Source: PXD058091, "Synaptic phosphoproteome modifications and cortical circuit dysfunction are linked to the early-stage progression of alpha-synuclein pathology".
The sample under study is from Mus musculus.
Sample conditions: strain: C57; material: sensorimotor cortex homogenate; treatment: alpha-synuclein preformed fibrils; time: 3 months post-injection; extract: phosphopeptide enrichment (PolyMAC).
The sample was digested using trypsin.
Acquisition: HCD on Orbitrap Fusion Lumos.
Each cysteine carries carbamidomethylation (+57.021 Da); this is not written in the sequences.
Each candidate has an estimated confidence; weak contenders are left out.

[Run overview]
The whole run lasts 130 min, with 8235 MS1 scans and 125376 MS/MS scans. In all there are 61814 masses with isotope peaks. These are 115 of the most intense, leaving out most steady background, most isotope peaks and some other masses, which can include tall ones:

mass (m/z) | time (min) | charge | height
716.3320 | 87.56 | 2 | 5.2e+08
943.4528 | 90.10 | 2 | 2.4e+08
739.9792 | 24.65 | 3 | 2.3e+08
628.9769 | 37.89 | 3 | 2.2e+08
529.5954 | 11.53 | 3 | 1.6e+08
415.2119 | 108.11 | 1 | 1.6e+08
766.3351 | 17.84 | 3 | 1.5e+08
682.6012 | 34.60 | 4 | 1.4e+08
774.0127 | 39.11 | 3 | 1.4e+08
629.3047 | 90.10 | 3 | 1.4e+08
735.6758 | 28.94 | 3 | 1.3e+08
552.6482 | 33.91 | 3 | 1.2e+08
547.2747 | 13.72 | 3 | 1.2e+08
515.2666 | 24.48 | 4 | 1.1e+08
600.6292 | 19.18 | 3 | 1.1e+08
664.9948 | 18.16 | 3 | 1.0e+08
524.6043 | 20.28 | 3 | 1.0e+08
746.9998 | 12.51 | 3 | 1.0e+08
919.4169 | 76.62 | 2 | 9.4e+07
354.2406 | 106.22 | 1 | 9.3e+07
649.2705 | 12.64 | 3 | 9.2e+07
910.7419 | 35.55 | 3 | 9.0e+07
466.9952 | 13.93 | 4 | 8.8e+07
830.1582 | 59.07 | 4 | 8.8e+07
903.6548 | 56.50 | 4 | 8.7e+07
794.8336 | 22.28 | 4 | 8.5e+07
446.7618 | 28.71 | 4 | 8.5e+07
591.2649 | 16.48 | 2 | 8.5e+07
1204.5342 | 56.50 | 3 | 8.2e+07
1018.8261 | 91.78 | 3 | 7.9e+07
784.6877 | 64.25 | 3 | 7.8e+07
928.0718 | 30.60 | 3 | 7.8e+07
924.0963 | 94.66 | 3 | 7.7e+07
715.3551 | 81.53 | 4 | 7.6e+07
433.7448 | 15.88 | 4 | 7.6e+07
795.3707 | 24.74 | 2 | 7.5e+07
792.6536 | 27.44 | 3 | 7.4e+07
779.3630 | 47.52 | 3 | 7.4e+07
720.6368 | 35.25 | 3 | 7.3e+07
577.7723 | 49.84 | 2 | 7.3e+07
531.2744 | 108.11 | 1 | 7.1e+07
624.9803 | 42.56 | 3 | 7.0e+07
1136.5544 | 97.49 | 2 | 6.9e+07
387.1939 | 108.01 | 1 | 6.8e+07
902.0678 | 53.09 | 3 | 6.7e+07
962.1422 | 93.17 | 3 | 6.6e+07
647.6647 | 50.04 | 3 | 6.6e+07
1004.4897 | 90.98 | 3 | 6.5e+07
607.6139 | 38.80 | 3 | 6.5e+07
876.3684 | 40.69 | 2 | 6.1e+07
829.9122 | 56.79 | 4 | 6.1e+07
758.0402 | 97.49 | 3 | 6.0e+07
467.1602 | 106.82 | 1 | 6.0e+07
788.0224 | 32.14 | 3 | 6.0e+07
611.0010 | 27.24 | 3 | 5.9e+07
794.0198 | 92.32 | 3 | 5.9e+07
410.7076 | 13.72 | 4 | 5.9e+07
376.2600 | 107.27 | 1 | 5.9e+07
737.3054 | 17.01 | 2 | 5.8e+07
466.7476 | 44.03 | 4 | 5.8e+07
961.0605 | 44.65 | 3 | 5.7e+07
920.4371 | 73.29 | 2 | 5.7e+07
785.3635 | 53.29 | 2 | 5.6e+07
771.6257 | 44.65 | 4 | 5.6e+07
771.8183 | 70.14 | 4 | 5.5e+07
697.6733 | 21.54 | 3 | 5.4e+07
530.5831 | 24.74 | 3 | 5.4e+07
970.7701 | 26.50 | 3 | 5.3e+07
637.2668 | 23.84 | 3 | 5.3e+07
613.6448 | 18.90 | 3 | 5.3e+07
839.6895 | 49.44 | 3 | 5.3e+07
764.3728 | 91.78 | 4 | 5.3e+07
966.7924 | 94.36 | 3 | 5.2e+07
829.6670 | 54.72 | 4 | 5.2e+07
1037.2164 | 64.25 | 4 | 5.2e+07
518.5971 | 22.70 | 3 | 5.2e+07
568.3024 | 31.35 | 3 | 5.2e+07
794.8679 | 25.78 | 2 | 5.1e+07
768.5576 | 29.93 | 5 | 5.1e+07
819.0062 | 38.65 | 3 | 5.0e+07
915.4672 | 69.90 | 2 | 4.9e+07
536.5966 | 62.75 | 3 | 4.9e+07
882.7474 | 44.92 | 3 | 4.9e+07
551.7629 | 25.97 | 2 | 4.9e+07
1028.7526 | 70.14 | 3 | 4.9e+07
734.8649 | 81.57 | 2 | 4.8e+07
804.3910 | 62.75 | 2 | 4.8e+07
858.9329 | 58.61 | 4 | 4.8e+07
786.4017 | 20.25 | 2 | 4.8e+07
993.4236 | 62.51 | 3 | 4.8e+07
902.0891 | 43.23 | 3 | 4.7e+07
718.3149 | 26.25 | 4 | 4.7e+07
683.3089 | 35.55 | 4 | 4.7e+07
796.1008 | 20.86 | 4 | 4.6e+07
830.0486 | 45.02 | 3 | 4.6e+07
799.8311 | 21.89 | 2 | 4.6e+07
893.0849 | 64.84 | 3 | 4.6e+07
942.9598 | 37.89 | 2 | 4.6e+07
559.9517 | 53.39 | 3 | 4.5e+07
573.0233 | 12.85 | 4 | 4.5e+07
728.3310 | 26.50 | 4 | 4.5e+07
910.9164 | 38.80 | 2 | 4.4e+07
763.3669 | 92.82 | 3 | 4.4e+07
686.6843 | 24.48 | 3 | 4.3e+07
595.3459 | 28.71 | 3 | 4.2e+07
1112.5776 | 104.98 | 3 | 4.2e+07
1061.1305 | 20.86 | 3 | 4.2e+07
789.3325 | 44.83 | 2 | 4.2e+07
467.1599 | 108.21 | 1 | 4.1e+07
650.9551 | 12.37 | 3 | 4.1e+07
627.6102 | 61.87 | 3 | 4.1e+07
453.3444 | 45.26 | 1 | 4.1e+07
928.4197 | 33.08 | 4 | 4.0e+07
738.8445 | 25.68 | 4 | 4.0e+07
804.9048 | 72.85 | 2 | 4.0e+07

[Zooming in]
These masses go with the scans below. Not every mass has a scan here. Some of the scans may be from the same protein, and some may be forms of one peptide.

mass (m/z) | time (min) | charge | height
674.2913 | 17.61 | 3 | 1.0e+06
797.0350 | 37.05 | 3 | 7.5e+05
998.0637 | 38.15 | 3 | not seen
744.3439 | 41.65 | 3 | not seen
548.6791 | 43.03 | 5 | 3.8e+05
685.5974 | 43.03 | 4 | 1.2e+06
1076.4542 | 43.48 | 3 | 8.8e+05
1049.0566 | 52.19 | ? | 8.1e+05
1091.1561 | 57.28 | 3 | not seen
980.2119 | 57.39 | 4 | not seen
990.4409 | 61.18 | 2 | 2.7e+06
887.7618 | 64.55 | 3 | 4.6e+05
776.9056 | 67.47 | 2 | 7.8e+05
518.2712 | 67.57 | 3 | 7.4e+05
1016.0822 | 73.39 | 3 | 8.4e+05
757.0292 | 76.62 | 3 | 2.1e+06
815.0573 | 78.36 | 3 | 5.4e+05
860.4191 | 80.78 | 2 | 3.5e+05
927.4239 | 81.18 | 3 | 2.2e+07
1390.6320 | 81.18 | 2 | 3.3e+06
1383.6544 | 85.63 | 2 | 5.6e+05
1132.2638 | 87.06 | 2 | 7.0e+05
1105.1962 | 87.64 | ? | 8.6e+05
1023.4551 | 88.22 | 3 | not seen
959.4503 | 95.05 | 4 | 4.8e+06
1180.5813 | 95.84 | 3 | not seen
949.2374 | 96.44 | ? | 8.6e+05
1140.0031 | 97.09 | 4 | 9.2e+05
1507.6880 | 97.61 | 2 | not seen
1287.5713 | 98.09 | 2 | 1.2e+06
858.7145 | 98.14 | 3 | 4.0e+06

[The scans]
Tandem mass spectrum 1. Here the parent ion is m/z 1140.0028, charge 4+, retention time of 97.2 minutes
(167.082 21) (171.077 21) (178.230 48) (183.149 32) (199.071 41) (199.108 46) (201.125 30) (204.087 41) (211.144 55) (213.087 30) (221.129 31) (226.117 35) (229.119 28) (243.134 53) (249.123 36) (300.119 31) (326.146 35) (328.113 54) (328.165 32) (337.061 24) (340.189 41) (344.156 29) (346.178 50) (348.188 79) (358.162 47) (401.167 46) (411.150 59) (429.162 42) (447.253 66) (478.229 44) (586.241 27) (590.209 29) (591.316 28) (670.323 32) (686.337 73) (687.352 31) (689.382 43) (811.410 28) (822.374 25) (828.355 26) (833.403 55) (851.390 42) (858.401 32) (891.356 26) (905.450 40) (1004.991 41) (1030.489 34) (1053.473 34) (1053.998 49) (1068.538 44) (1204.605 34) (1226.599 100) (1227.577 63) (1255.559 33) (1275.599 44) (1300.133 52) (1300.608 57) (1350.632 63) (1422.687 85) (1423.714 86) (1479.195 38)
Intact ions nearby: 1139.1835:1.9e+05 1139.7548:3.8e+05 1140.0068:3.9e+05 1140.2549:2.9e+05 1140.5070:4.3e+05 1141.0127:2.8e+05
Peak annotations: y3 +SNK at 348.188; y4 +V at 447.253; y6 +LE at 689.382; y8 +TD at 905.450; y9 +Y at 1068.538; y12 +PKE at 1422.687; y18²⁺ at 1053.473; y22²⁺ at 1275.599; y19-H3PO4²⁺ at 1053.998; y22-H3PO4²⁺ at 1226.599; y23-H3PO4²⁺ at 1300.133; b2-H2O at 199.071; b3-H2O at 328.113; b4-H2O at 429.162; internal-FPT-H2O at 328.165; internal-PIE at 340.189; internal-FPT at 346.178; internal-IDE at 358.162
Best match: ESETFSDSS[+79.9663]PIEIIDEFPTFVSAKDDS[+79.9663]PKEYTDLEVSNK at M+1
ID confidence: 0.30
Lower-ranked matches: ES[+79.9663]ETFSDSSPIEIIDEFPTFVSAKDDS[+79.9663]PKEYTDLEVSNK at M+1, probability 0.20; ESETFSDSS[+79.9663]PIEIIDEFPTFVS[+79.9663]AKDDSPKEYTDLEVSNK at M+1, probability 0.10; ES[+79.9663]ETFSDSSPIEIIDEFPTFVS[+79.9663]AKDDSPKEYTDLEVSNK at M+1, probability 0.05; something else, probability 0.35
Too few site-determining ions to place the modification firmly.

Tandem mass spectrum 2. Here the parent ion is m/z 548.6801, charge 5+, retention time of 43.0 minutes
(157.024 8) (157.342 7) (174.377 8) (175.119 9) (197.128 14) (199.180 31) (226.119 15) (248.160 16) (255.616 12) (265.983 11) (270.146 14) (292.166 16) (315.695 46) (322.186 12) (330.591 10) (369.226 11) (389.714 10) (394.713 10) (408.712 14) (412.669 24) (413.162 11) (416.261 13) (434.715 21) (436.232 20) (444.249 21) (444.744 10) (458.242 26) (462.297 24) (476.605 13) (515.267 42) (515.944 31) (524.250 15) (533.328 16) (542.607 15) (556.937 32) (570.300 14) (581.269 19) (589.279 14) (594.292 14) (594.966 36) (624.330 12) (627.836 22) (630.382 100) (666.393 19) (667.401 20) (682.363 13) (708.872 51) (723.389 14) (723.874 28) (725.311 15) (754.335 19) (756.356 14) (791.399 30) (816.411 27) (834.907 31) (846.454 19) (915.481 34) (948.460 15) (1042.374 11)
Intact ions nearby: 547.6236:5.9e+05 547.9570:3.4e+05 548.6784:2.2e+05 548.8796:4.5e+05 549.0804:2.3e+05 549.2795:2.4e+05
Peak annotations: y2 +TK at 248.160; y4 +TL at 462.297; y5 +A at 533.328; y6 +P at 630.382; y6²⁺ at 315.695; y8 +ES at 846.454; b7 at 816.411; b7²⁺ at 408.712; b8 +V at 915.481; b8²⁺ at 458.242; b15²⁺ at 834.907; b15³⁺ at 556.937; b16³⁺ +P at 589.279; internal-PAT at 270.146; internal-ALH at 322.186; internal-ALHN at 436.232
Best match: SKDKEDLVCSAALHNPQESPATLTK
ID confidence: 0.90

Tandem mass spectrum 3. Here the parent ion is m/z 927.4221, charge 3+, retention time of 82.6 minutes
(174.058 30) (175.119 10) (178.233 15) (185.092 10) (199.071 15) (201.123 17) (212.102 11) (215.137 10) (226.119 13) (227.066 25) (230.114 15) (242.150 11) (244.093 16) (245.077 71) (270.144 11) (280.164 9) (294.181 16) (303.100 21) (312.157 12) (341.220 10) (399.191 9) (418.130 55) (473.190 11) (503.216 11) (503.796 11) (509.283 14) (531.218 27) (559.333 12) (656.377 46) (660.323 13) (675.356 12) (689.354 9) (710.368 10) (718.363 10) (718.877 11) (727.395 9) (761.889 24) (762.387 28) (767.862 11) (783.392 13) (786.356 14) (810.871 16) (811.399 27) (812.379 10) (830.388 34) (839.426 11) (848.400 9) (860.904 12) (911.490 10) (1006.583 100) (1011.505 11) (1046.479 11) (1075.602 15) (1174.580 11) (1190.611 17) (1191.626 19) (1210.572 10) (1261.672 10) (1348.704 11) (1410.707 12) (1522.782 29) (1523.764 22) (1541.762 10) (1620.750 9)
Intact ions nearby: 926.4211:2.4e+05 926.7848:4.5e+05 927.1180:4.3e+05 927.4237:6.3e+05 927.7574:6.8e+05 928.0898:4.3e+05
Peak annotations: y2 +FK at 294.181; y5 +PPA at 559.333; y5²⁺ at 280.164; y6 +P at 656.377; y9 +PPR at 1006.583; y9²⁺ at 503.796; y15 at 1620.750; y15²⁺ at 810.871; b1 +[+42.0106]-M at 174.058; b2 +E at 303.100; b3 +D at 418.130; b4 +I at 531.218; y10-H3PO4 at 1075.602; y11-H3PO4 at 1190.611; y12-H3PO4 at 1261.672; y13-H3PO4 at 1348.704; y14-H3PO4²⁺ at 718.363; y15-H3PO4 at 1522.782; y15-H3PO4²⁺ at 761.889; y18-H3PO4²⁺ at 911.490; a4 at 503.216; internal-SL at 201.123; internal-ED-H2O at 227.066; internal-DQ at 244.093; internal-ED at 245.077; internal-EDID at 473.190; y15-H3PO4²⁺ iso1 at 762.387
Best match: [+42.0106]-MEDIDQSSLVSSSADS[+79.9663]PPRPPPAFK
ID confidence: 0.98

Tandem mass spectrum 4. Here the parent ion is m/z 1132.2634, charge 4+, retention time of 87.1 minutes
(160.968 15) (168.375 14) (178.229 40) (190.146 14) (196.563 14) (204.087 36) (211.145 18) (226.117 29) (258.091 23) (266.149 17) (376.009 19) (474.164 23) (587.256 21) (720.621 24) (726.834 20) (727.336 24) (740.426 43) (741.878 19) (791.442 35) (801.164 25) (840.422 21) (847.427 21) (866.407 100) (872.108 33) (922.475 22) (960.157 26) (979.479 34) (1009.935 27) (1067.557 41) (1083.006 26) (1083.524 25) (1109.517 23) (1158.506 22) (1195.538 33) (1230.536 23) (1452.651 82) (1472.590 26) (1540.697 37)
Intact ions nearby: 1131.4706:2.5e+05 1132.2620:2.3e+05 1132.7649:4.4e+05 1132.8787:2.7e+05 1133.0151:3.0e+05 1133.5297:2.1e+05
Peak annotations: y7 at 866.407; y8 +L at 979.479; y12 at 1452.651; y12²⁺ at 726.834; b12 at 1472.590; b20²⁺ at 1158.506; b20-H3PO4²⁺ at 1109.517; internal-PCSE at 474.164; y12²⁺ iso1 at 727.336
Best match: DDS[+79.9663]PKEYTDLEVSNKSEIANVQSGANSLPCSELPCDLSFK at M+2
ID confidence: 0.30
Lower-ranked matches: DDSPKEY[+79.9663]TDLEVSNKSEIANVQSGANSLPCSELPCDLSFK at M+2, probability 0.15; DDSPKEYT[+79.9663]DLEVSNKSEIANVQSGANSLPCSELPCDLSFK at M+2, probability 0.10; something else, probability 0.45
Too few site-determining ions to place the modification firmly.

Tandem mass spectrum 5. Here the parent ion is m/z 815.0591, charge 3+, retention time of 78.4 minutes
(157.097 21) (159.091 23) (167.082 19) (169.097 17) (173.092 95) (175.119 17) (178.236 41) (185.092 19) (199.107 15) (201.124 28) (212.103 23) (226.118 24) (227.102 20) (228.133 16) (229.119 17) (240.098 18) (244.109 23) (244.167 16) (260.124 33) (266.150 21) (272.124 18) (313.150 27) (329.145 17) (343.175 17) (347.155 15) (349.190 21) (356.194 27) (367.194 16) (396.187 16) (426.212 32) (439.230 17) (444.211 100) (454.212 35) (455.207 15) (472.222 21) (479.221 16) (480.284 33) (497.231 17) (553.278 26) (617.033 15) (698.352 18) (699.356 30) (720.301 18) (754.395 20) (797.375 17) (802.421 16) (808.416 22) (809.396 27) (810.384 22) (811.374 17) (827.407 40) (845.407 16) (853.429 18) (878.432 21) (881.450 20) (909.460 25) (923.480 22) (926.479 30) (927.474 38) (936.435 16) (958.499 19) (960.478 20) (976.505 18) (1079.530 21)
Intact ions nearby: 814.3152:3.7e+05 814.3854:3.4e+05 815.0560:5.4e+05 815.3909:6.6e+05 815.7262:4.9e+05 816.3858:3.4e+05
Peak annotations: y2 +GP at 173.092; y3 +S at 260.124; y4 +S at 347.155; y5 +P at 444.211; y10 at 923.480; b2 +EV at 229.119; b4 +GW at 472.222; b6 +VQ at 699.356; b7 +Q at 827.407; b8 +V at 926.479; y4-H2O at 329.145; y9-H2O at 808.416; b4-H2O at 454.212; b5-H2O at 553.278; b7-NH3 at 810.384; b8-NH3 at 909.460; a2 at 201.124; parent-NH3³⁺ at 809.396; internal-VG at 157.097; internal-PS-H2O at 167.082; internal-PA at 169.097; internal-PS at 185.092; internal-PN at 212.103; internal-GW at 244.109; internal-PPA at 266.150; internal-PSS at 272.124; internal-PNT at 313.150; internal-VGW at 343.175; internal-VQQ at 356.194; internal-QVPN at 439.230; internal-PPATL at 480.284; W immonium at 159.091
Best match: EVGWVQQVPNTTT[+79.9663]PPATLPSSGP
ID confidence: 0.50
Lower-ranked matches: EVGWVQQVPNTTTPPAT[+79.9663]LPSSGP, probability 0.15; EVGWVQQVPNT[+79.9663]TTPPATLPSSGP, probability 0.10; EVGWVQQVPNTT[+79.9663]TPPATLPSSGP, probability 0.10
Too few site-determining ions to place the modification firmly.

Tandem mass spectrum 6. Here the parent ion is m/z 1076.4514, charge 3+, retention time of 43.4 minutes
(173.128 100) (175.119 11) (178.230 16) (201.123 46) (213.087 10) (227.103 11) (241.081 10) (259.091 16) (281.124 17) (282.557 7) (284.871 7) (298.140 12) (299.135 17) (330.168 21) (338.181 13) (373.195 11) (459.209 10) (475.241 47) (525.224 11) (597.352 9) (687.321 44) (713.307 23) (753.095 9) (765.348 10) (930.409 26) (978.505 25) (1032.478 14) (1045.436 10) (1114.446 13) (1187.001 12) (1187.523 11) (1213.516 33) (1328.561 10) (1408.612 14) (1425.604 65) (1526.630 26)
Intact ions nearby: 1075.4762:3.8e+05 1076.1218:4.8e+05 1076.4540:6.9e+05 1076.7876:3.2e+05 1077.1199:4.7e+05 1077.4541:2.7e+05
Peak annotations: y1 +R at 175.119; y2 +Y at 338.181; y3 +H at 475.241; y5 +PD at 687.321; y7 +NE at 930.409; y8 +D at 1045.436; b2 +TV at 201.123; b3 +E at 330.168; b4 +E at 459.209; y9-H3PO4 at 1114.446; y10-H3PO4 at 1213.516; y11-H3PO4 at 1328.561; y12-H3PO4 at 1425.604; y12-H3PO4²⁺ at 713.307; a2 at 173.128; internal-PD at 213.087; internal-EP at 227.103; internal-EE-H2O at 241.081; internal-EE at 259.091; internal-PSN-H2O at 281.124; internal-PEA at 298.140; internal-PSN at 299.135
Best match: TVEEPSNPEASSSTSVTPDVS[+79.9663]DNEPDHYR at M+1
ID confidence: 0.99

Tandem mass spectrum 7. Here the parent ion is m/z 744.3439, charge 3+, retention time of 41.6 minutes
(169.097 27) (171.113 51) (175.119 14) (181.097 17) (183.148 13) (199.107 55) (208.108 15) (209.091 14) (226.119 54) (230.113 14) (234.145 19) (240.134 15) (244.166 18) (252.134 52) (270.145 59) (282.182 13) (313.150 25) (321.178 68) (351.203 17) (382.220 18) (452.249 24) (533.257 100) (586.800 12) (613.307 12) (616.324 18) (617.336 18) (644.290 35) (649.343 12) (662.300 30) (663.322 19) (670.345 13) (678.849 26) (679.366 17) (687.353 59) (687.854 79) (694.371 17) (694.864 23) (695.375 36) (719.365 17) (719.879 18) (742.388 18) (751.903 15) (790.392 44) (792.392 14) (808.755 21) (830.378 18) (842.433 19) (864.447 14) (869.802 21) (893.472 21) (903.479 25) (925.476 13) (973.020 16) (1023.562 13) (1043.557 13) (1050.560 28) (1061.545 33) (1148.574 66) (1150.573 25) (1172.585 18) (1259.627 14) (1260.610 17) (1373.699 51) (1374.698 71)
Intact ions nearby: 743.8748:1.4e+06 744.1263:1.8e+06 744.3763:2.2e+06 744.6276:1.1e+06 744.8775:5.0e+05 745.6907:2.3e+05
Peak annotations: none made
Best match: unidentified

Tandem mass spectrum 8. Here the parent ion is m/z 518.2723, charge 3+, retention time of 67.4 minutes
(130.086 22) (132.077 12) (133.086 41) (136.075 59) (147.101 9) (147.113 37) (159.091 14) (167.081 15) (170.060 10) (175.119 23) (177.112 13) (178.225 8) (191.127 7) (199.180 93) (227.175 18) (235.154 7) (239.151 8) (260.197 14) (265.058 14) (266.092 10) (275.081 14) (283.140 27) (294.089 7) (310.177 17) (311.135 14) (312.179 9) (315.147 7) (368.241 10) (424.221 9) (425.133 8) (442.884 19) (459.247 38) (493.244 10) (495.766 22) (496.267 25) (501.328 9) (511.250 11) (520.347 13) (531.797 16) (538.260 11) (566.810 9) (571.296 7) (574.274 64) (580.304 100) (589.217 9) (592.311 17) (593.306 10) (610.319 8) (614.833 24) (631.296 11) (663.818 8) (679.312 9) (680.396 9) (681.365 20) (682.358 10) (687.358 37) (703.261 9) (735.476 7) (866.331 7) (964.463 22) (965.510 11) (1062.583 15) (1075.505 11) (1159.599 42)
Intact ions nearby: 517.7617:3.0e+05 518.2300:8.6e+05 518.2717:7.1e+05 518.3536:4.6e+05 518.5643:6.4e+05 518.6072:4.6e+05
Peak annotations: y1 +K at 147.113; y2 +L at 260.197; y4 +FL at 520.347; y6 +SK at 735.476; y6²⁺ at 368.241; y9 +PDD at 1062.583; y9²⁺ at 531.797; y11²⁺ +PS[+79.9663] at 663.818; y11³⁺ at 442.884; b2 +II at 227.175; y1-NH3 at 130.086; y11-H3PO4²⁺ at 614.833; a2 at 199.180
Best match: IIPS[+79.9663]PDDSKFLLK
ID confidence: 0.99
Likely also present: NCWQNYLDFHR, 3+, precursor 518.23. Ions: y1 at 175.119; b2 at 275.081; y2 at 312.179; y3 at 459.247; y4 at 574.274; b4 at 589.217; y5 at 687.358; b5 at 703.261; y7 at 964.463

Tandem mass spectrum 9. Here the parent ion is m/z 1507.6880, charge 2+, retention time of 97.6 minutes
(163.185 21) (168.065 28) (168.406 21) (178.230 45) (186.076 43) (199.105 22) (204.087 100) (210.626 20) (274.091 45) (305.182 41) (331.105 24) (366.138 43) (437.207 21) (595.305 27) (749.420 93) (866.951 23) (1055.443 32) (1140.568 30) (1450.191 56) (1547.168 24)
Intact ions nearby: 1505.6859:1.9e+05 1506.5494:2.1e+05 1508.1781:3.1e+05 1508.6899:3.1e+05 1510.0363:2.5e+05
Peak annotations: y3 +SAK at 305.182; y7 at 749.420; y10 +DEF at 1140.568; b9 at 1055.443
Best match: MKESETFSDSS[+79.9663]PIEIIDEFPTFVSAK
ID confidence: 0.35
Lower-ranked matches: MKESETFSDS[+79.9663]SPIEIIDEFPTFVSAK, probability 0.20; something else, probability 0.45
Too few site-determining ions to place the modification firmly.

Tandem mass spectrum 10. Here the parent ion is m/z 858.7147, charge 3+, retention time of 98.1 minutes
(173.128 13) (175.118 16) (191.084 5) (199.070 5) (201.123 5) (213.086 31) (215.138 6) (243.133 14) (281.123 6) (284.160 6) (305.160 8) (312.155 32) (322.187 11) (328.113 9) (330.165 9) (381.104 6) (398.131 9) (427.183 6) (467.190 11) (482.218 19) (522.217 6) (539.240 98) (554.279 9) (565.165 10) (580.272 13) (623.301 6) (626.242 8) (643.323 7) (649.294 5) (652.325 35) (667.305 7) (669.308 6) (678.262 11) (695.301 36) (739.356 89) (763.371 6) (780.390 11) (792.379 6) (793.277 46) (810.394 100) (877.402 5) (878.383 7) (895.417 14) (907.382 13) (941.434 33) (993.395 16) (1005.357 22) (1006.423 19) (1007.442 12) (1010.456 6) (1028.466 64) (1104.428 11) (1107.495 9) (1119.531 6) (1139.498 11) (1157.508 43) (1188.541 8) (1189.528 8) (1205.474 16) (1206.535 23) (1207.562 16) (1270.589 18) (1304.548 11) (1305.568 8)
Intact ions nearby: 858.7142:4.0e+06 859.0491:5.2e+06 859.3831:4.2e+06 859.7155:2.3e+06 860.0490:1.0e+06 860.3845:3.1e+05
Peak annotations: y1 +R at 175.118; y2 +F at 322.187; y3 +C at 482.218; y4 +G at 539.240; y5 +L at 652.325; y6 +S at 739.356; y7 +A at 810.394; y8 +M at 941.434; y9 +S at 1028.466; y10 +E at 1157.508; y11 +L at 1270.589; b2 +SL at 201.123; b9 at 993.395; b11 +PD at 1205.474; b12 +V at 1304.548; y2-NH3 at 305.160; y4-NH3 at 522.217; y7-H2O at 792.379; y9-H2O at 1010.456; y10-H2O at 1139.498; b7-H3PO4 at 667.305; b8-H3PO4 at 780.390; b9-H3PO4 at 895.417; b11-H3PO4 at 1107.495; a2 at 173.128; internal-DP at 213.086; internal-EL-CO at 215.138; internal-EL at 243.133; internal-PDV at 312.155; internal-DPD at 328.113; internal-LES at 330.165; internal-DPDV at 427.183; internal-PDVLE at 554.279; internal-PS[+79.9663]NGE at 565.165
Best match: SLPS[+79.9663]NGELDPDVLESMASLGCFR
ID confidence: 0.85
Lower-ranked matches: S[+79.9663]LPSNGELDPDVLESMASLGCFR, probability 0.15
Too few site-determining ions to place the modification firmly.

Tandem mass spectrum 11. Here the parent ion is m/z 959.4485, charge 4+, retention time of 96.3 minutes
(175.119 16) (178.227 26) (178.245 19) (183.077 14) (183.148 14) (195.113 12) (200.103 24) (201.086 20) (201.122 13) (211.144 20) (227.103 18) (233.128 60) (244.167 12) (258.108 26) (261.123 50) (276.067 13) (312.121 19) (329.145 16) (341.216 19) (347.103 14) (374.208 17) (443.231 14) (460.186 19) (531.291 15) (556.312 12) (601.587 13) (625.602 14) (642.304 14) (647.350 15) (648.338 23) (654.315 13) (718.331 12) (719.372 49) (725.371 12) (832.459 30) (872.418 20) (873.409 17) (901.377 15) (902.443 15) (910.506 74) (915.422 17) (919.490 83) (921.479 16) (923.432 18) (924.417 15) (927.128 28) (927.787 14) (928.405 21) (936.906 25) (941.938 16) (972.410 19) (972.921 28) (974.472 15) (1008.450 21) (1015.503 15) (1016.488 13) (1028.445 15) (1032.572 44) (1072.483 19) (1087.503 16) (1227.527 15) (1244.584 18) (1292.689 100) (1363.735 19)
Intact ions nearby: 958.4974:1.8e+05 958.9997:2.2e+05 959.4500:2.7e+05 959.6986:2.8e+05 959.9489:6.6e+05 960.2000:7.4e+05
Peak annotations: y5 at 648.338; y6 +A at 719.372; y7 +I at 832.459; y8 +S at 919.490; y9 +I at 1032.572; y11 +PY at 1292.689; y12 +A at 1363.735; b10 at 1227.527; b15²⁺ at 901.377; b16²⁺ +A at 936.906; b17²⁺ +A at 972.410; y16-NH3²⁺ at 902.443; b17-H3PO4²⁺ at 923.432; b20-H3PO4²⁺ at 1087.503; internal-AQE at 329.145; internal-ACD at 347.103; internal-PYI at 374.208; internal-IACD at 460.186
Best match: TSDS[+79.9663]KEEIKEPESFNAAAQEAEAPYISIACDLIK
ID confidence: 0.30
Lower-ranked matches: TS[+79.9663]DSKEEIKEPESFNAAAQEAEAPYISIACDLIK, probability 0.30; T[+79.9663]SDSKEEIKEPESFNAAAQEAEAPYISIACDLIK, probability 0.30; something else, probability 0.10
Too few site-determining ions to place the modification firmly.

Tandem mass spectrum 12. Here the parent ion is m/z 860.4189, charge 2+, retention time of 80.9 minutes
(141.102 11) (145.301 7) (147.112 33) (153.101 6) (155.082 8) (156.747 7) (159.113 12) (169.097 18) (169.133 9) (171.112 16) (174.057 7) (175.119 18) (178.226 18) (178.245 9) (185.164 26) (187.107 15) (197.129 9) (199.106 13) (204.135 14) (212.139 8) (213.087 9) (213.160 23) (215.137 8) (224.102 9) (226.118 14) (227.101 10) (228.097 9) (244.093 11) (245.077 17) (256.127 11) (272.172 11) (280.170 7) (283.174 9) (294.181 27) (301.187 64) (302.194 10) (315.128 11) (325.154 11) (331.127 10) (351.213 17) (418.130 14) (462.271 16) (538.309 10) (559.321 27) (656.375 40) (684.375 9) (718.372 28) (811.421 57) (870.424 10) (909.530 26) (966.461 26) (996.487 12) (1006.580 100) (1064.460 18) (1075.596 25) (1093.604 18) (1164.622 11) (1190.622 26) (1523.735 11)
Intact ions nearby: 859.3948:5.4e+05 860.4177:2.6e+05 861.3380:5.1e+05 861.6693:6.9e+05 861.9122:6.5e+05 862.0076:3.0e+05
Compared with scan 3, the neutral mass is about 1060.42 Da lighter. Recurring here: scan 3's y2, y5, y6 and y9.
Peak annotations: y1 +K at 147.112; y2 +F at 294.181; y4 +PA at 462.271; y5 +P at 559.321; y6 +P at 656.375; y8 +PR at 909.530; y9 +P at 1006.580; b2 +VS at 187.107; y10-H3PO4 at 1075.596; y10-H3PO4²⁺ at 538.309; y11-H3PO4 at 1190.622; y14-H3PO4²⁺ at 718.372; b2-H2O at 169.097; b3-H2O at 256.127; b10-H3PO4 at 966.461; a2 at 159.113; parent-H3PO4²⁺ at 811.421; internal-PPR at 351.213
Best match: VSSSADS[+79.9663]PPRPPPAFK
ID confidence: 0.85
Lower-ranked matches: something else, probability 0.15

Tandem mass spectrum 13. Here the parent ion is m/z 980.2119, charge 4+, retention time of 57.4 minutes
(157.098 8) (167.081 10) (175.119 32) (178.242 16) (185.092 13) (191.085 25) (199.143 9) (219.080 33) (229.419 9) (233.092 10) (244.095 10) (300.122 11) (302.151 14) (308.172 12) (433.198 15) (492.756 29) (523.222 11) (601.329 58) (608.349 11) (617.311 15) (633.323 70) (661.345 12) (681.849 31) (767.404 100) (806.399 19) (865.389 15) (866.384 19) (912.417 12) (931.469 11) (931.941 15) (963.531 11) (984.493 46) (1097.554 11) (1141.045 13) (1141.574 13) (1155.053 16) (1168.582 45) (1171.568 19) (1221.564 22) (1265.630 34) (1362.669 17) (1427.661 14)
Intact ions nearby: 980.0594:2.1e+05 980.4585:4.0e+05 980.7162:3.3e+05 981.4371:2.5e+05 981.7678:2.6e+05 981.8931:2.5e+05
Peak annotations: none made
Best match: none found

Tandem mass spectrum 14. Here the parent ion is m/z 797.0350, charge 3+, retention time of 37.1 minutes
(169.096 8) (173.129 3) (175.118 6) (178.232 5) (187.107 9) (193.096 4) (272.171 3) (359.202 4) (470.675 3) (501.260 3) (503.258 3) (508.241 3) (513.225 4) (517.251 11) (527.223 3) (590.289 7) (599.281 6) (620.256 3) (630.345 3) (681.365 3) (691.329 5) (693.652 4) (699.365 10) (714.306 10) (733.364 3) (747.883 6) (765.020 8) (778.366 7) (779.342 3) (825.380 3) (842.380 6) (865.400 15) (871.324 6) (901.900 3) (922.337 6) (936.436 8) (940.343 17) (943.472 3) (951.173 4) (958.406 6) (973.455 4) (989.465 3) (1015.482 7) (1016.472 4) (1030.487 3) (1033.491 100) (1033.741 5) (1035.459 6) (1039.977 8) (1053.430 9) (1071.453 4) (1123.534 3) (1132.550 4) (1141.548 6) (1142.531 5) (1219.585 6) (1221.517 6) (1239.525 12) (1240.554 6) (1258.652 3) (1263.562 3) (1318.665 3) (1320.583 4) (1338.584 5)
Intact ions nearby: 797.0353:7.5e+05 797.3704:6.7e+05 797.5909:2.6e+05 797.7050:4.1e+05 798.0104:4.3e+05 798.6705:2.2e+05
Peak annotations: y1 +R at 175.118; y3 +PS at 359.202; y5 +GS at 503.258; y6 +S at 590.289; y7 +T at 691.329; y8 +S at 778.366; y9 +S at 865.400; y10 +A at 936.436; y11 +P at 1033.491; y11²⁺ at 517.251; y12 +V at 1132.550; y13 +S at 1219.585; y14 +V at 1318.665; b7 at 871.324; b9 +SI at 1071.453; y11-H2O at 1015.482; y11-NH3 at 1016.472; y11-H2O²⁺ at 508.241; b8-H2O at 940.343; b8-H2O²⁺ at 470.675; b9-H3PO4 at 973.455; b9-H2O at 1053.430; b9-H2O²⁺ at 527.223; b11-H2O at 1239.525; b11-H2O²⁺ at 620.256; b12-H3PO4 at 1258.652; b12-H2O at 1338.584; internal-PA at 169.096; internal-VS at 187.107
Best match: ETRTS[+79.9663]SESIVSVPASSTSGSPSR
ID confidence: 0.35
Lower-ranked matches: ETRTSS[+79.9663]ESIVSVPASSTSGSPSR, probability 0.25; ETRT[+79.9663]SSESIVSVPASSTSGSPSR, probability 0.20; ET[+79.9663]RTSSESIVSVPASSTSGSPSR, probability 0.20
Too few site-determining ions to place the modification firmly.

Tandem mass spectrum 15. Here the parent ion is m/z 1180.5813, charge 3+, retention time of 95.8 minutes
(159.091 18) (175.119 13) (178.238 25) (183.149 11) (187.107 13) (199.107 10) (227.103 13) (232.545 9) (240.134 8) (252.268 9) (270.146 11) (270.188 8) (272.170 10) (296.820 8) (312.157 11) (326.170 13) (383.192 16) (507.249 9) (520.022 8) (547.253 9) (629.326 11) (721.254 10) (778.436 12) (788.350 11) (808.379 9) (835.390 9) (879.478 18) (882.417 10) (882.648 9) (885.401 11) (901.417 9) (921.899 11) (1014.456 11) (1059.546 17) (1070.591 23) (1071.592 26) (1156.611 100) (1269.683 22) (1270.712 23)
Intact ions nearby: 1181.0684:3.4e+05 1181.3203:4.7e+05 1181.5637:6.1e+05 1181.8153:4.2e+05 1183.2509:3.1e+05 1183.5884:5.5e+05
Peak annotations: y1 +R at 175.119; y2 +P at 272.170; y10 at 1059.546; y11 +P at 1156.611; y12 +L at 1269.683; b8 at 901.417; internal-PID at 326.170; internal-GPID at 383.192
Best match: SEEDKQLANS[+79.9663]LESVGPIDYILPSCGIIVSAPR at M+2
ID confidence: 0.20
Lower-ranked matches: SEEDKQLANSLES[+79.9663]VGPIDYILPSCGIIVSAPR at M+2, probability 0.20; SEEDKQLANSLESVGPIDY[+79.9663]ILPSCGIIVSAPR at M+2, probability 0.10; S[+79.9663]EEDKQLANSLESVGPIDYILPSCGIIVSAPR at M+2, probability 0.05; something else, probability 0.45
Too few site-determining ions to place the modification firmly.

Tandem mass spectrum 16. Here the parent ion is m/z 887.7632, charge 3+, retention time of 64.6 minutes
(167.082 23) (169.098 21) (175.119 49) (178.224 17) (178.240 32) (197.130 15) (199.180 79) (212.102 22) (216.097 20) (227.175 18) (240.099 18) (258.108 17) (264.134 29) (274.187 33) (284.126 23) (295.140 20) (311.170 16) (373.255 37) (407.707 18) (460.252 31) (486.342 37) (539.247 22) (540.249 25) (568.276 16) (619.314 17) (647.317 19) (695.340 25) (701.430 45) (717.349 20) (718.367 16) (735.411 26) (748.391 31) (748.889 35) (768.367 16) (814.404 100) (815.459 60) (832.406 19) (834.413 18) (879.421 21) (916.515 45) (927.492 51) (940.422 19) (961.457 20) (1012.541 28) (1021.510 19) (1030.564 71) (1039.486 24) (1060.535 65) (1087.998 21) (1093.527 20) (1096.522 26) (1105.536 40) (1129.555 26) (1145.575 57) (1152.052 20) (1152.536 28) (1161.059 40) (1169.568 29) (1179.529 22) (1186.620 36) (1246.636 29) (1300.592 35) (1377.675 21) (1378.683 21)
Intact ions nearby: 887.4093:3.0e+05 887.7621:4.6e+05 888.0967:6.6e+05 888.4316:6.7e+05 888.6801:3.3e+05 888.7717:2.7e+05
Peak annotations: y1 +R at 175.119; y2 +V at 274.187; y3 +V at 373.255; y4 +L at 486.342; y6 +SQ at 701.430; y8 +TN at 916.515; y9 +N at 1030.564; y11 +TD at 1246.636; y12 +M at 1377.675; b2 +LL at 227.175; b9 at 1169.568; y9-H2O at 1012.541; b9-NH3 at 1152.536; b10-H3PO4 at 1186.620; b18-H3PO4²⁺ at 1039.486; a2 at 199.180; y12 iso1 at 1378.683
Best match: LLQS[+79.9663]QYRSLDMTDNTNSQLVVR
ID confidence: 0.85
Lower-ranked matches: LLQSQYRS[+79.9663]LDMTDNTNSQLVVR, probability 0.15
Too few site-determining ions to place the modification firmly.

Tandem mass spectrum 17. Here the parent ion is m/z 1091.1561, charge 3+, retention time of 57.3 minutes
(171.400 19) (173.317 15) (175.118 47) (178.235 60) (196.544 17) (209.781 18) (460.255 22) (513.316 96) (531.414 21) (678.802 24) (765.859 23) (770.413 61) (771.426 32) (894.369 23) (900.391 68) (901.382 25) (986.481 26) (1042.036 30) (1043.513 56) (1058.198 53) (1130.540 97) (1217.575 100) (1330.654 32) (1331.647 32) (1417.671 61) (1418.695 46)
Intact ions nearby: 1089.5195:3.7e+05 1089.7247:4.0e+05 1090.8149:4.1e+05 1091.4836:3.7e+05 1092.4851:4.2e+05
Peak annotations: y1 +R at 175.118; y4 +PLQ at 513.316; y6 +QE at 770.413; y8 +TD at 986.481; y9 +G at 1043.513; y10 +S at 1130.540; y11 +S at 1217.575; y12 +L at 1330.654; y13 +S at 1417.671; b9-H3PO4 at 900.391; y12 iso1 at 1331.647
Best match: GDADTRTNS[+79.9663]PDLDSQSLSLSSGTDQEPLQR at M+1
ID confidence: 0.60
Lower-ranked matches: GDADT[+79.9663]RTNSPDLDSQSLSLSSGTDQEPLQR at M+1, probability 0.15; GDADTRT[+79.9663]NSPDLDSQSLSLSSGTDQEPLQR at M+1, probability 0.10; something else, probability 0.15
Too few site-determining ions to place the modification firmly.

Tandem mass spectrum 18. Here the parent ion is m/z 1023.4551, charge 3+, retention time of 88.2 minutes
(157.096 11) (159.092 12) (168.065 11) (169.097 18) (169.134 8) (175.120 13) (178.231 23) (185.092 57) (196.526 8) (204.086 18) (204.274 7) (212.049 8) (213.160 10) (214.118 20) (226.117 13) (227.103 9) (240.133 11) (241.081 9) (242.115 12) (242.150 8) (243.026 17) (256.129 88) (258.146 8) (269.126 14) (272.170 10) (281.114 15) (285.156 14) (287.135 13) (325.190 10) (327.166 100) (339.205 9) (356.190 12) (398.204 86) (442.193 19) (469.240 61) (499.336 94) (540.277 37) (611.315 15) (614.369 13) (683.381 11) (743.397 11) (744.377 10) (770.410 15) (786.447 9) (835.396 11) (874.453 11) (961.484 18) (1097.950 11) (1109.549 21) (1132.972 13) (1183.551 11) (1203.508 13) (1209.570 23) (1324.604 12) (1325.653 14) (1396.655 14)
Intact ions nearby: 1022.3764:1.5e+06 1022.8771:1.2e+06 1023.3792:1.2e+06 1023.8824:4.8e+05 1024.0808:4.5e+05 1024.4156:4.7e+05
Peak annotations: y4 at 499.336; y5 +D at 614.369; y6 +E at 743.397; y7 +M at 874.453; y8 +S at 961.484; y11 +DTF at 1324.604; b2 +[+42.0106]-AA at 185.092; b3 +A at 256.129; b4 +A at 327.166; b5 +A at 398.204; b6 +A at 469.240; b7 +A at 540.277; b8 +A at 611.315; a2 at 157.096; internal-AAA at 214.118; internal-AAAA at 285.156; W immonium at 159.092
Best match: [+42.0106]-AAAAAAAAAAAAGDSDSW[+15.9949]DADTFSMEDPVRK
ID confidence: 0.55
Lower-ranked matches: [+42.0106]-AAAAAAAAAAAAGDSDSWDADTFSM[+15.9949]EDPVRK, probability 0.35
Too few site-determining ions to place the modification firmly.

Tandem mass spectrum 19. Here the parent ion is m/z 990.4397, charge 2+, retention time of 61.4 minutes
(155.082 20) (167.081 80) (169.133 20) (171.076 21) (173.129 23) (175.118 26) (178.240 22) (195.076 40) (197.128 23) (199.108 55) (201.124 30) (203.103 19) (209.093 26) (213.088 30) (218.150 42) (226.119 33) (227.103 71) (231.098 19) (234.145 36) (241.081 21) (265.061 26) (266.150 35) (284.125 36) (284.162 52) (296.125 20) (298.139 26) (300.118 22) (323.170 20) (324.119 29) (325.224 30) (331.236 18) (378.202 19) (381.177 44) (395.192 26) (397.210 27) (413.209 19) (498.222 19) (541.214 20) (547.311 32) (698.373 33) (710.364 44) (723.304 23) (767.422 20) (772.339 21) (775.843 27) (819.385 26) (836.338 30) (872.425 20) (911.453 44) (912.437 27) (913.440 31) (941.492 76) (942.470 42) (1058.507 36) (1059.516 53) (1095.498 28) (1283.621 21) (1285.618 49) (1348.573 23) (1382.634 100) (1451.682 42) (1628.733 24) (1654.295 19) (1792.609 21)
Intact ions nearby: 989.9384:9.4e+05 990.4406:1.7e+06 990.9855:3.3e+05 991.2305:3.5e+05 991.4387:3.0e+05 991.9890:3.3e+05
Peak annotations: y2 +AK at 218.150; y3 +I at 331.236; y5 +SE at 547.311; y6 +Y at 710.364; y8 +SN at 911.453; y9 +F at 1058.507; b2 +LS at 201.124; y13-NH3 at 1451.682; b3-H3PO4 at 284.162; b4-H3PO4 at 413.209; a2 at 173.129; y9 iso1 at 1059.516
Best match: LST[+79.9663]EPSPEFSNYSEIAK at M+1
ID confidence: 0.50
Lower-ranked matches: LSTEPS[+79.9663]PEFSNYSEIAK at M+1, probability 0.35; LS[+79.9663]TEPSPEFSNYSEIAK at M+1, probability 0.15
Too few site-determining ions to place the modification firmly.

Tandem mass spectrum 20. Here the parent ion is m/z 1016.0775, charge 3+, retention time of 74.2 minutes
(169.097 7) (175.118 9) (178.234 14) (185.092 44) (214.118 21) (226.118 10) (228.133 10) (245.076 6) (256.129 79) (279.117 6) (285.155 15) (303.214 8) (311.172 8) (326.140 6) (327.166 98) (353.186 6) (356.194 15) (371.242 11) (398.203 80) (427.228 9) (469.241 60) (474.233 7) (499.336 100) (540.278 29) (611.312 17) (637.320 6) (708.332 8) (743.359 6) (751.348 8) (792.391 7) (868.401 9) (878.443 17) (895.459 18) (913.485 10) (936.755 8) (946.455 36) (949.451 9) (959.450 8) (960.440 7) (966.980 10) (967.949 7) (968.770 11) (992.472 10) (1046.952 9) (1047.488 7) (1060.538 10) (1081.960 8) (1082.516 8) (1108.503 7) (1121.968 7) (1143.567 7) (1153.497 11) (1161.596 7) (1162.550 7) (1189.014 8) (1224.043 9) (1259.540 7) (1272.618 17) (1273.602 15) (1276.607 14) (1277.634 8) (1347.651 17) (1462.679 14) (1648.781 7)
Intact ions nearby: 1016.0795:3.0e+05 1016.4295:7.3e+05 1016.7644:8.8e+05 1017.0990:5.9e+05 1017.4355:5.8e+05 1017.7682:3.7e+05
Peak annotations: y2 +RK at 303.214; y4 +PV at 499.336; b3 +AAA at 214.118; b4 +A at 285.155; b5 +A at 356.194; b6 +A at 427.228
Best match: AAAAAAAAAAGDSDSWDADT[+79.9663]FS[+79.9663]M[+15.9949]EDPVRK at M+2
ID confidence: 0.35
Lower-ranked matches: AAAAAAAAAAGDS[+79.9663]DSWDADTFS[+79.9663]M[+15.9949]EDPVRK at M+2, probability 0.15; AAAAAAAAAAGDSDS[+79.9663]WDADTFS[+79.9663]M[+15.9949]EDPVRK at M+2, probability 0.15; AAAAAAAAAAGDS[+79.9663]DS[+79.9663]WDADTFSM[+15.9949]EDPVRK at M+2, probability 0.10; something else, probability 0.25
Too few site-determining ions to place the modification firmly.

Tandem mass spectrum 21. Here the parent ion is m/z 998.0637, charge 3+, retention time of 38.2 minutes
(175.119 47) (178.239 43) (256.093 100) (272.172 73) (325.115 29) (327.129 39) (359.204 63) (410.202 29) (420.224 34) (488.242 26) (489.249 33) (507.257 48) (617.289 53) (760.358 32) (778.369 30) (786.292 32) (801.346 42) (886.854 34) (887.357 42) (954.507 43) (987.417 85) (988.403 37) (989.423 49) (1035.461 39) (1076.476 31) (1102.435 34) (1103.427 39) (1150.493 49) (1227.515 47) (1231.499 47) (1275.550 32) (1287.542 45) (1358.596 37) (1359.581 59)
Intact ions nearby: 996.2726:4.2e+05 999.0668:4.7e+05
Peak annotations: y1 +R at 175.119; y2 +P at 272.172; y3 +S at 359.204; y4 +E at 488.242; y5 +E at 617.289; y7-H3PO4 at 801.346; y8-H3PO4 at 987.417; y9-H3PO4 at 1102.435; y16-H3PO4²⁺ at 886.854; b3-H2O at 256.093; b4-H2O at 327.129; internal-PPQS at 410.202; internal-PPPQ at 420.224; internal-PPPQS at 507.257; y16-H3PO4²⁺ iso1 at 887.357
Best match: DGTAPPPQSPSSPGSGQDEDWS[+79.9663]DEESPR
ID confidence: 0.90

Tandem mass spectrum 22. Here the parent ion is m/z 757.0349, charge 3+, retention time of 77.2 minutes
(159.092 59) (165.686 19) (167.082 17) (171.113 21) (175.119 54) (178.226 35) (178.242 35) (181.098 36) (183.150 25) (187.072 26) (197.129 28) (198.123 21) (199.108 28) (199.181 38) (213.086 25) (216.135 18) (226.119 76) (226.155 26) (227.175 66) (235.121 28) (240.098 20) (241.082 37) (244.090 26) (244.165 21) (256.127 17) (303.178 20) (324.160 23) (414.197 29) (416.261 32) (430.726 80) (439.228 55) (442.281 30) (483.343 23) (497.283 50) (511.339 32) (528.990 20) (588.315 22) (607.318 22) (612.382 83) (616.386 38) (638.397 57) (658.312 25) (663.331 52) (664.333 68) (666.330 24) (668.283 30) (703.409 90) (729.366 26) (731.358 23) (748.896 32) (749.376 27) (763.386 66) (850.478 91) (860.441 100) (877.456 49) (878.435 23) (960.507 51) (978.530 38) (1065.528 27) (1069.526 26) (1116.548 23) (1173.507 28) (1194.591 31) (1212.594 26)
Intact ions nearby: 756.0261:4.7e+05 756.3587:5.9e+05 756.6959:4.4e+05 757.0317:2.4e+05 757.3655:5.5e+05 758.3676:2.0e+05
Peak annotations: y1 +R at 175.119; y2 +Q at 303.178; y3 +I at 416.261; y6 +SSL at 703.409; y7 +F at 850.478; y8 +Q at 978.530; b4 at 511.339; b5 +T at 612.382; b16-H3PO4²⁺ at 878.435; a4 at 483.343
Best match: RLQITPDS[+79.9663]NGEQFSSLIQR
ID confidence: 0.85
Lower-ranked matches: RLQIT[+79.9663]PDSNGEQFSSLIQR, probability 0.05
Too few site-determining ions to place the modification firmly.

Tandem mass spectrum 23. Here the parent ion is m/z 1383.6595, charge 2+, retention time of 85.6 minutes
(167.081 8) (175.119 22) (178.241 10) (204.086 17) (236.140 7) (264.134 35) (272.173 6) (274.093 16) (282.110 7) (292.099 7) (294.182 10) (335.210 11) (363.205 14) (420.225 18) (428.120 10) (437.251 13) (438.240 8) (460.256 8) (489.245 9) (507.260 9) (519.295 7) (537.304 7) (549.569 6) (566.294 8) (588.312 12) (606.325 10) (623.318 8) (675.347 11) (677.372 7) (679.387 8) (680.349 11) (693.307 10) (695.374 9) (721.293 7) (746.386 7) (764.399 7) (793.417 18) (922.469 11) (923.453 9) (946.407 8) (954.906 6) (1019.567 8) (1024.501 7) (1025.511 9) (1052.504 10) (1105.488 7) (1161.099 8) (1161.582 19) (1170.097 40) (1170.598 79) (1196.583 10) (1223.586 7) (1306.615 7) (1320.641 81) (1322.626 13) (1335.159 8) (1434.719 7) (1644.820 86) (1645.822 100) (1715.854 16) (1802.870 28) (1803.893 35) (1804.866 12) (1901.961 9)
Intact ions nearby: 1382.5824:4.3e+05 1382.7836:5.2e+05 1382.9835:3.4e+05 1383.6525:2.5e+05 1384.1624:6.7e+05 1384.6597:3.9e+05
Peak annotations: y1 +R at 175.119; y3 +YV at 437.251; y4 +E at 566.294; y6 +NL at 793.417; y7 +E at 922.469; y10 +TAE at 1223.586; y11 +P at 1320.641; y14 +PNL at 1644.820; y15 +A at 1715.854; y16 +S at 1802.870; y17 +V at 1901.961; y22²⁺ at 1170.097; b3 +YPS[+79.9663] at 428.120; b6 +PPV at 721.293; y3-NH3 at 420.225; y22-H2O²⁺ at 1161.099; y22-NH3²⁺ at 1161.582; b6-H3PO4 at 623.318; b9-H2O at 946.407; b11-H3PO4 at 1024.501; internal-PPV at 294.182; internal-PPVGSV at 537.304; y22²⁺ iso1 at 1170.598; y14 iso1 at 1645.822
Best match: YPS[+79.9663]PPVGSVSAPNLPTAEENLEYVR
ID confidence: 0.99

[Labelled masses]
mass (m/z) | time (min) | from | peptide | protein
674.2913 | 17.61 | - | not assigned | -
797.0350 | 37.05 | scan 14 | ETRTS[+79.9663]SESIVSVPASSTSGSPSR (site uncertain) | Ablim2
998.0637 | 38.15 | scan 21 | DGTAPPPQSPSSPGSGQDEDWS[+79.9663]DEESPR | Pacsin3
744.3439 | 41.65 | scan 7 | not assigned | -
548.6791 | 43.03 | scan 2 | SKDKEDLVCSAALHNPQESPATLTK | Rtn4
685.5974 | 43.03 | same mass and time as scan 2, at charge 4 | SKDKEDLVCSAALHNPQESPATLTK | Rtn4
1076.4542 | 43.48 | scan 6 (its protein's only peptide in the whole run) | TVEEPSNPEASSSTSVTPDVS[+79.9663]DNEPDHYR at M+1 | Pten (rests on one peptide)
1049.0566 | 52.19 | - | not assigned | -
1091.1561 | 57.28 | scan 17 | GDADTRTNS[+79.9663]PDLDSQSLSLSSGTDQEPLQR at M+1 (site uncertain) | Ablim2
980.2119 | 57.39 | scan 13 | not assigned | -
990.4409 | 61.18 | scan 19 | LST[+79.9663]EPSPEFSNYSEIAK at M+1 (site uncertain) | Rtn4
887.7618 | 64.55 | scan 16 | LLQS[+79.9663]QYRSLDMTDNTNSQLVVR (site uncertain) | Arhgef7
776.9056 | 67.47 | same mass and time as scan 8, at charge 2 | IIPS[+79.9663]PDDSKFLLK | Inpp5f
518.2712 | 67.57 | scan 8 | IIPS[+79.9663]PDDSKFLLK | Inpp5f
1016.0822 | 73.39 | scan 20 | AAAAAAAAAAGDSDSWDADT[+79.9663]FS[+79.9663]M[+15.9949]EDPVRK at M+2 (only a guess) | Eif3j2 (or a close relative), if the peptide is right
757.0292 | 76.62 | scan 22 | RLQITPDS[+79.9663]NGEQFSSLIQR (site uncertain) | Nedd4l
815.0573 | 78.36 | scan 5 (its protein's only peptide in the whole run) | EVGWVQQVPNTTT[+79.9663]PPATLPSSGP (site uncertain) | Cygb (rests on one peptide)
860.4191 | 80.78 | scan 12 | VSSSADS[+79.9663]PPRPPPAFK | Rtn4
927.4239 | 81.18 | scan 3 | [+42.0106]-MEDIDQSSLVSSSADS[+79.9663]PPRPPPAFK | Rtn4
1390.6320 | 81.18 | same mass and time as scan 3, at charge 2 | [+42.0106]-MEDIDQSSLVSSSADS[+79.9663]PPRPPPAFK | Rtn4
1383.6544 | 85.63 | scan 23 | YPS[+79.9663]PPVGSVSAPNLPTAEENLEYVR | Crkl
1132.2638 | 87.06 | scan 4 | DDS[+79.9663]PKEYTDLEVSNKSEIANVQSGANSLPCSELPCDLSFK at M+2 (only a guess) | Rtn4, if the peptide is right
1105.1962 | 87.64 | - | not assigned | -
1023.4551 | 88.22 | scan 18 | [+42.0106]-AAAAAAAAAAAAGDSDSW[+15.9949]DADTFSMEDPVRK (site uncertain) | Eif3j2
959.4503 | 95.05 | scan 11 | TSDS[+79.9663]KEEIKEPESFNAAAQEAEAPYISIACDLIK (site uncertain) | Rtn4
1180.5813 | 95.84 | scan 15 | SEEDKQLANS[+79.9663]LESVGPIDYILPSCGIIVSAPR at M+2 (only a guess) | Inpp5f, if the peptide is right
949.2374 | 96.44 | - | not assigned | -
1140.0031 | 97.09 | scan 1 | ESETFSDSS[+79.9663]PIEIIDEFPTFVSAKDDS[+79.9663]PKEYTDLEVSNK at M+1 (only a guess) | Rtn4, if the peptide is right
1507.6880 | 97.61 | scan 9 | MKESETFSDSS[+79.9663]PIEIIDEFPTFVSAK (only a guess) | Rtn4, if the peptide is right
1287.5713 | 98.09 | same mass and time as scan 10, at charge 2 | SLPS[+79.9663]NGELDPDVLESMASLGCFR (site uncertain) | Brsk1
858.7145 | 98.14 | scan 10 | SLPS[+79.9663]NGELDPDVLESMASLGCFR (site uncertain) | Brsk1

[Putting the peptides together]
- Scans 2, 3, 11, 12 and 19: 5 peptides of Reticulon-4 (Rtn4, Q99P72). These scans cover residues 1-25, 311-335, 648-681 and 685-701 of its 1162 residues. Scans 1, 4 and 9 may belong here too.
- Scans 14 and 17: 2 peptides of Actin-binding LIM protein 2 (Ablim2, Q8BL65). These scans cover residues 275-297 and 469-498 of its 612 residues.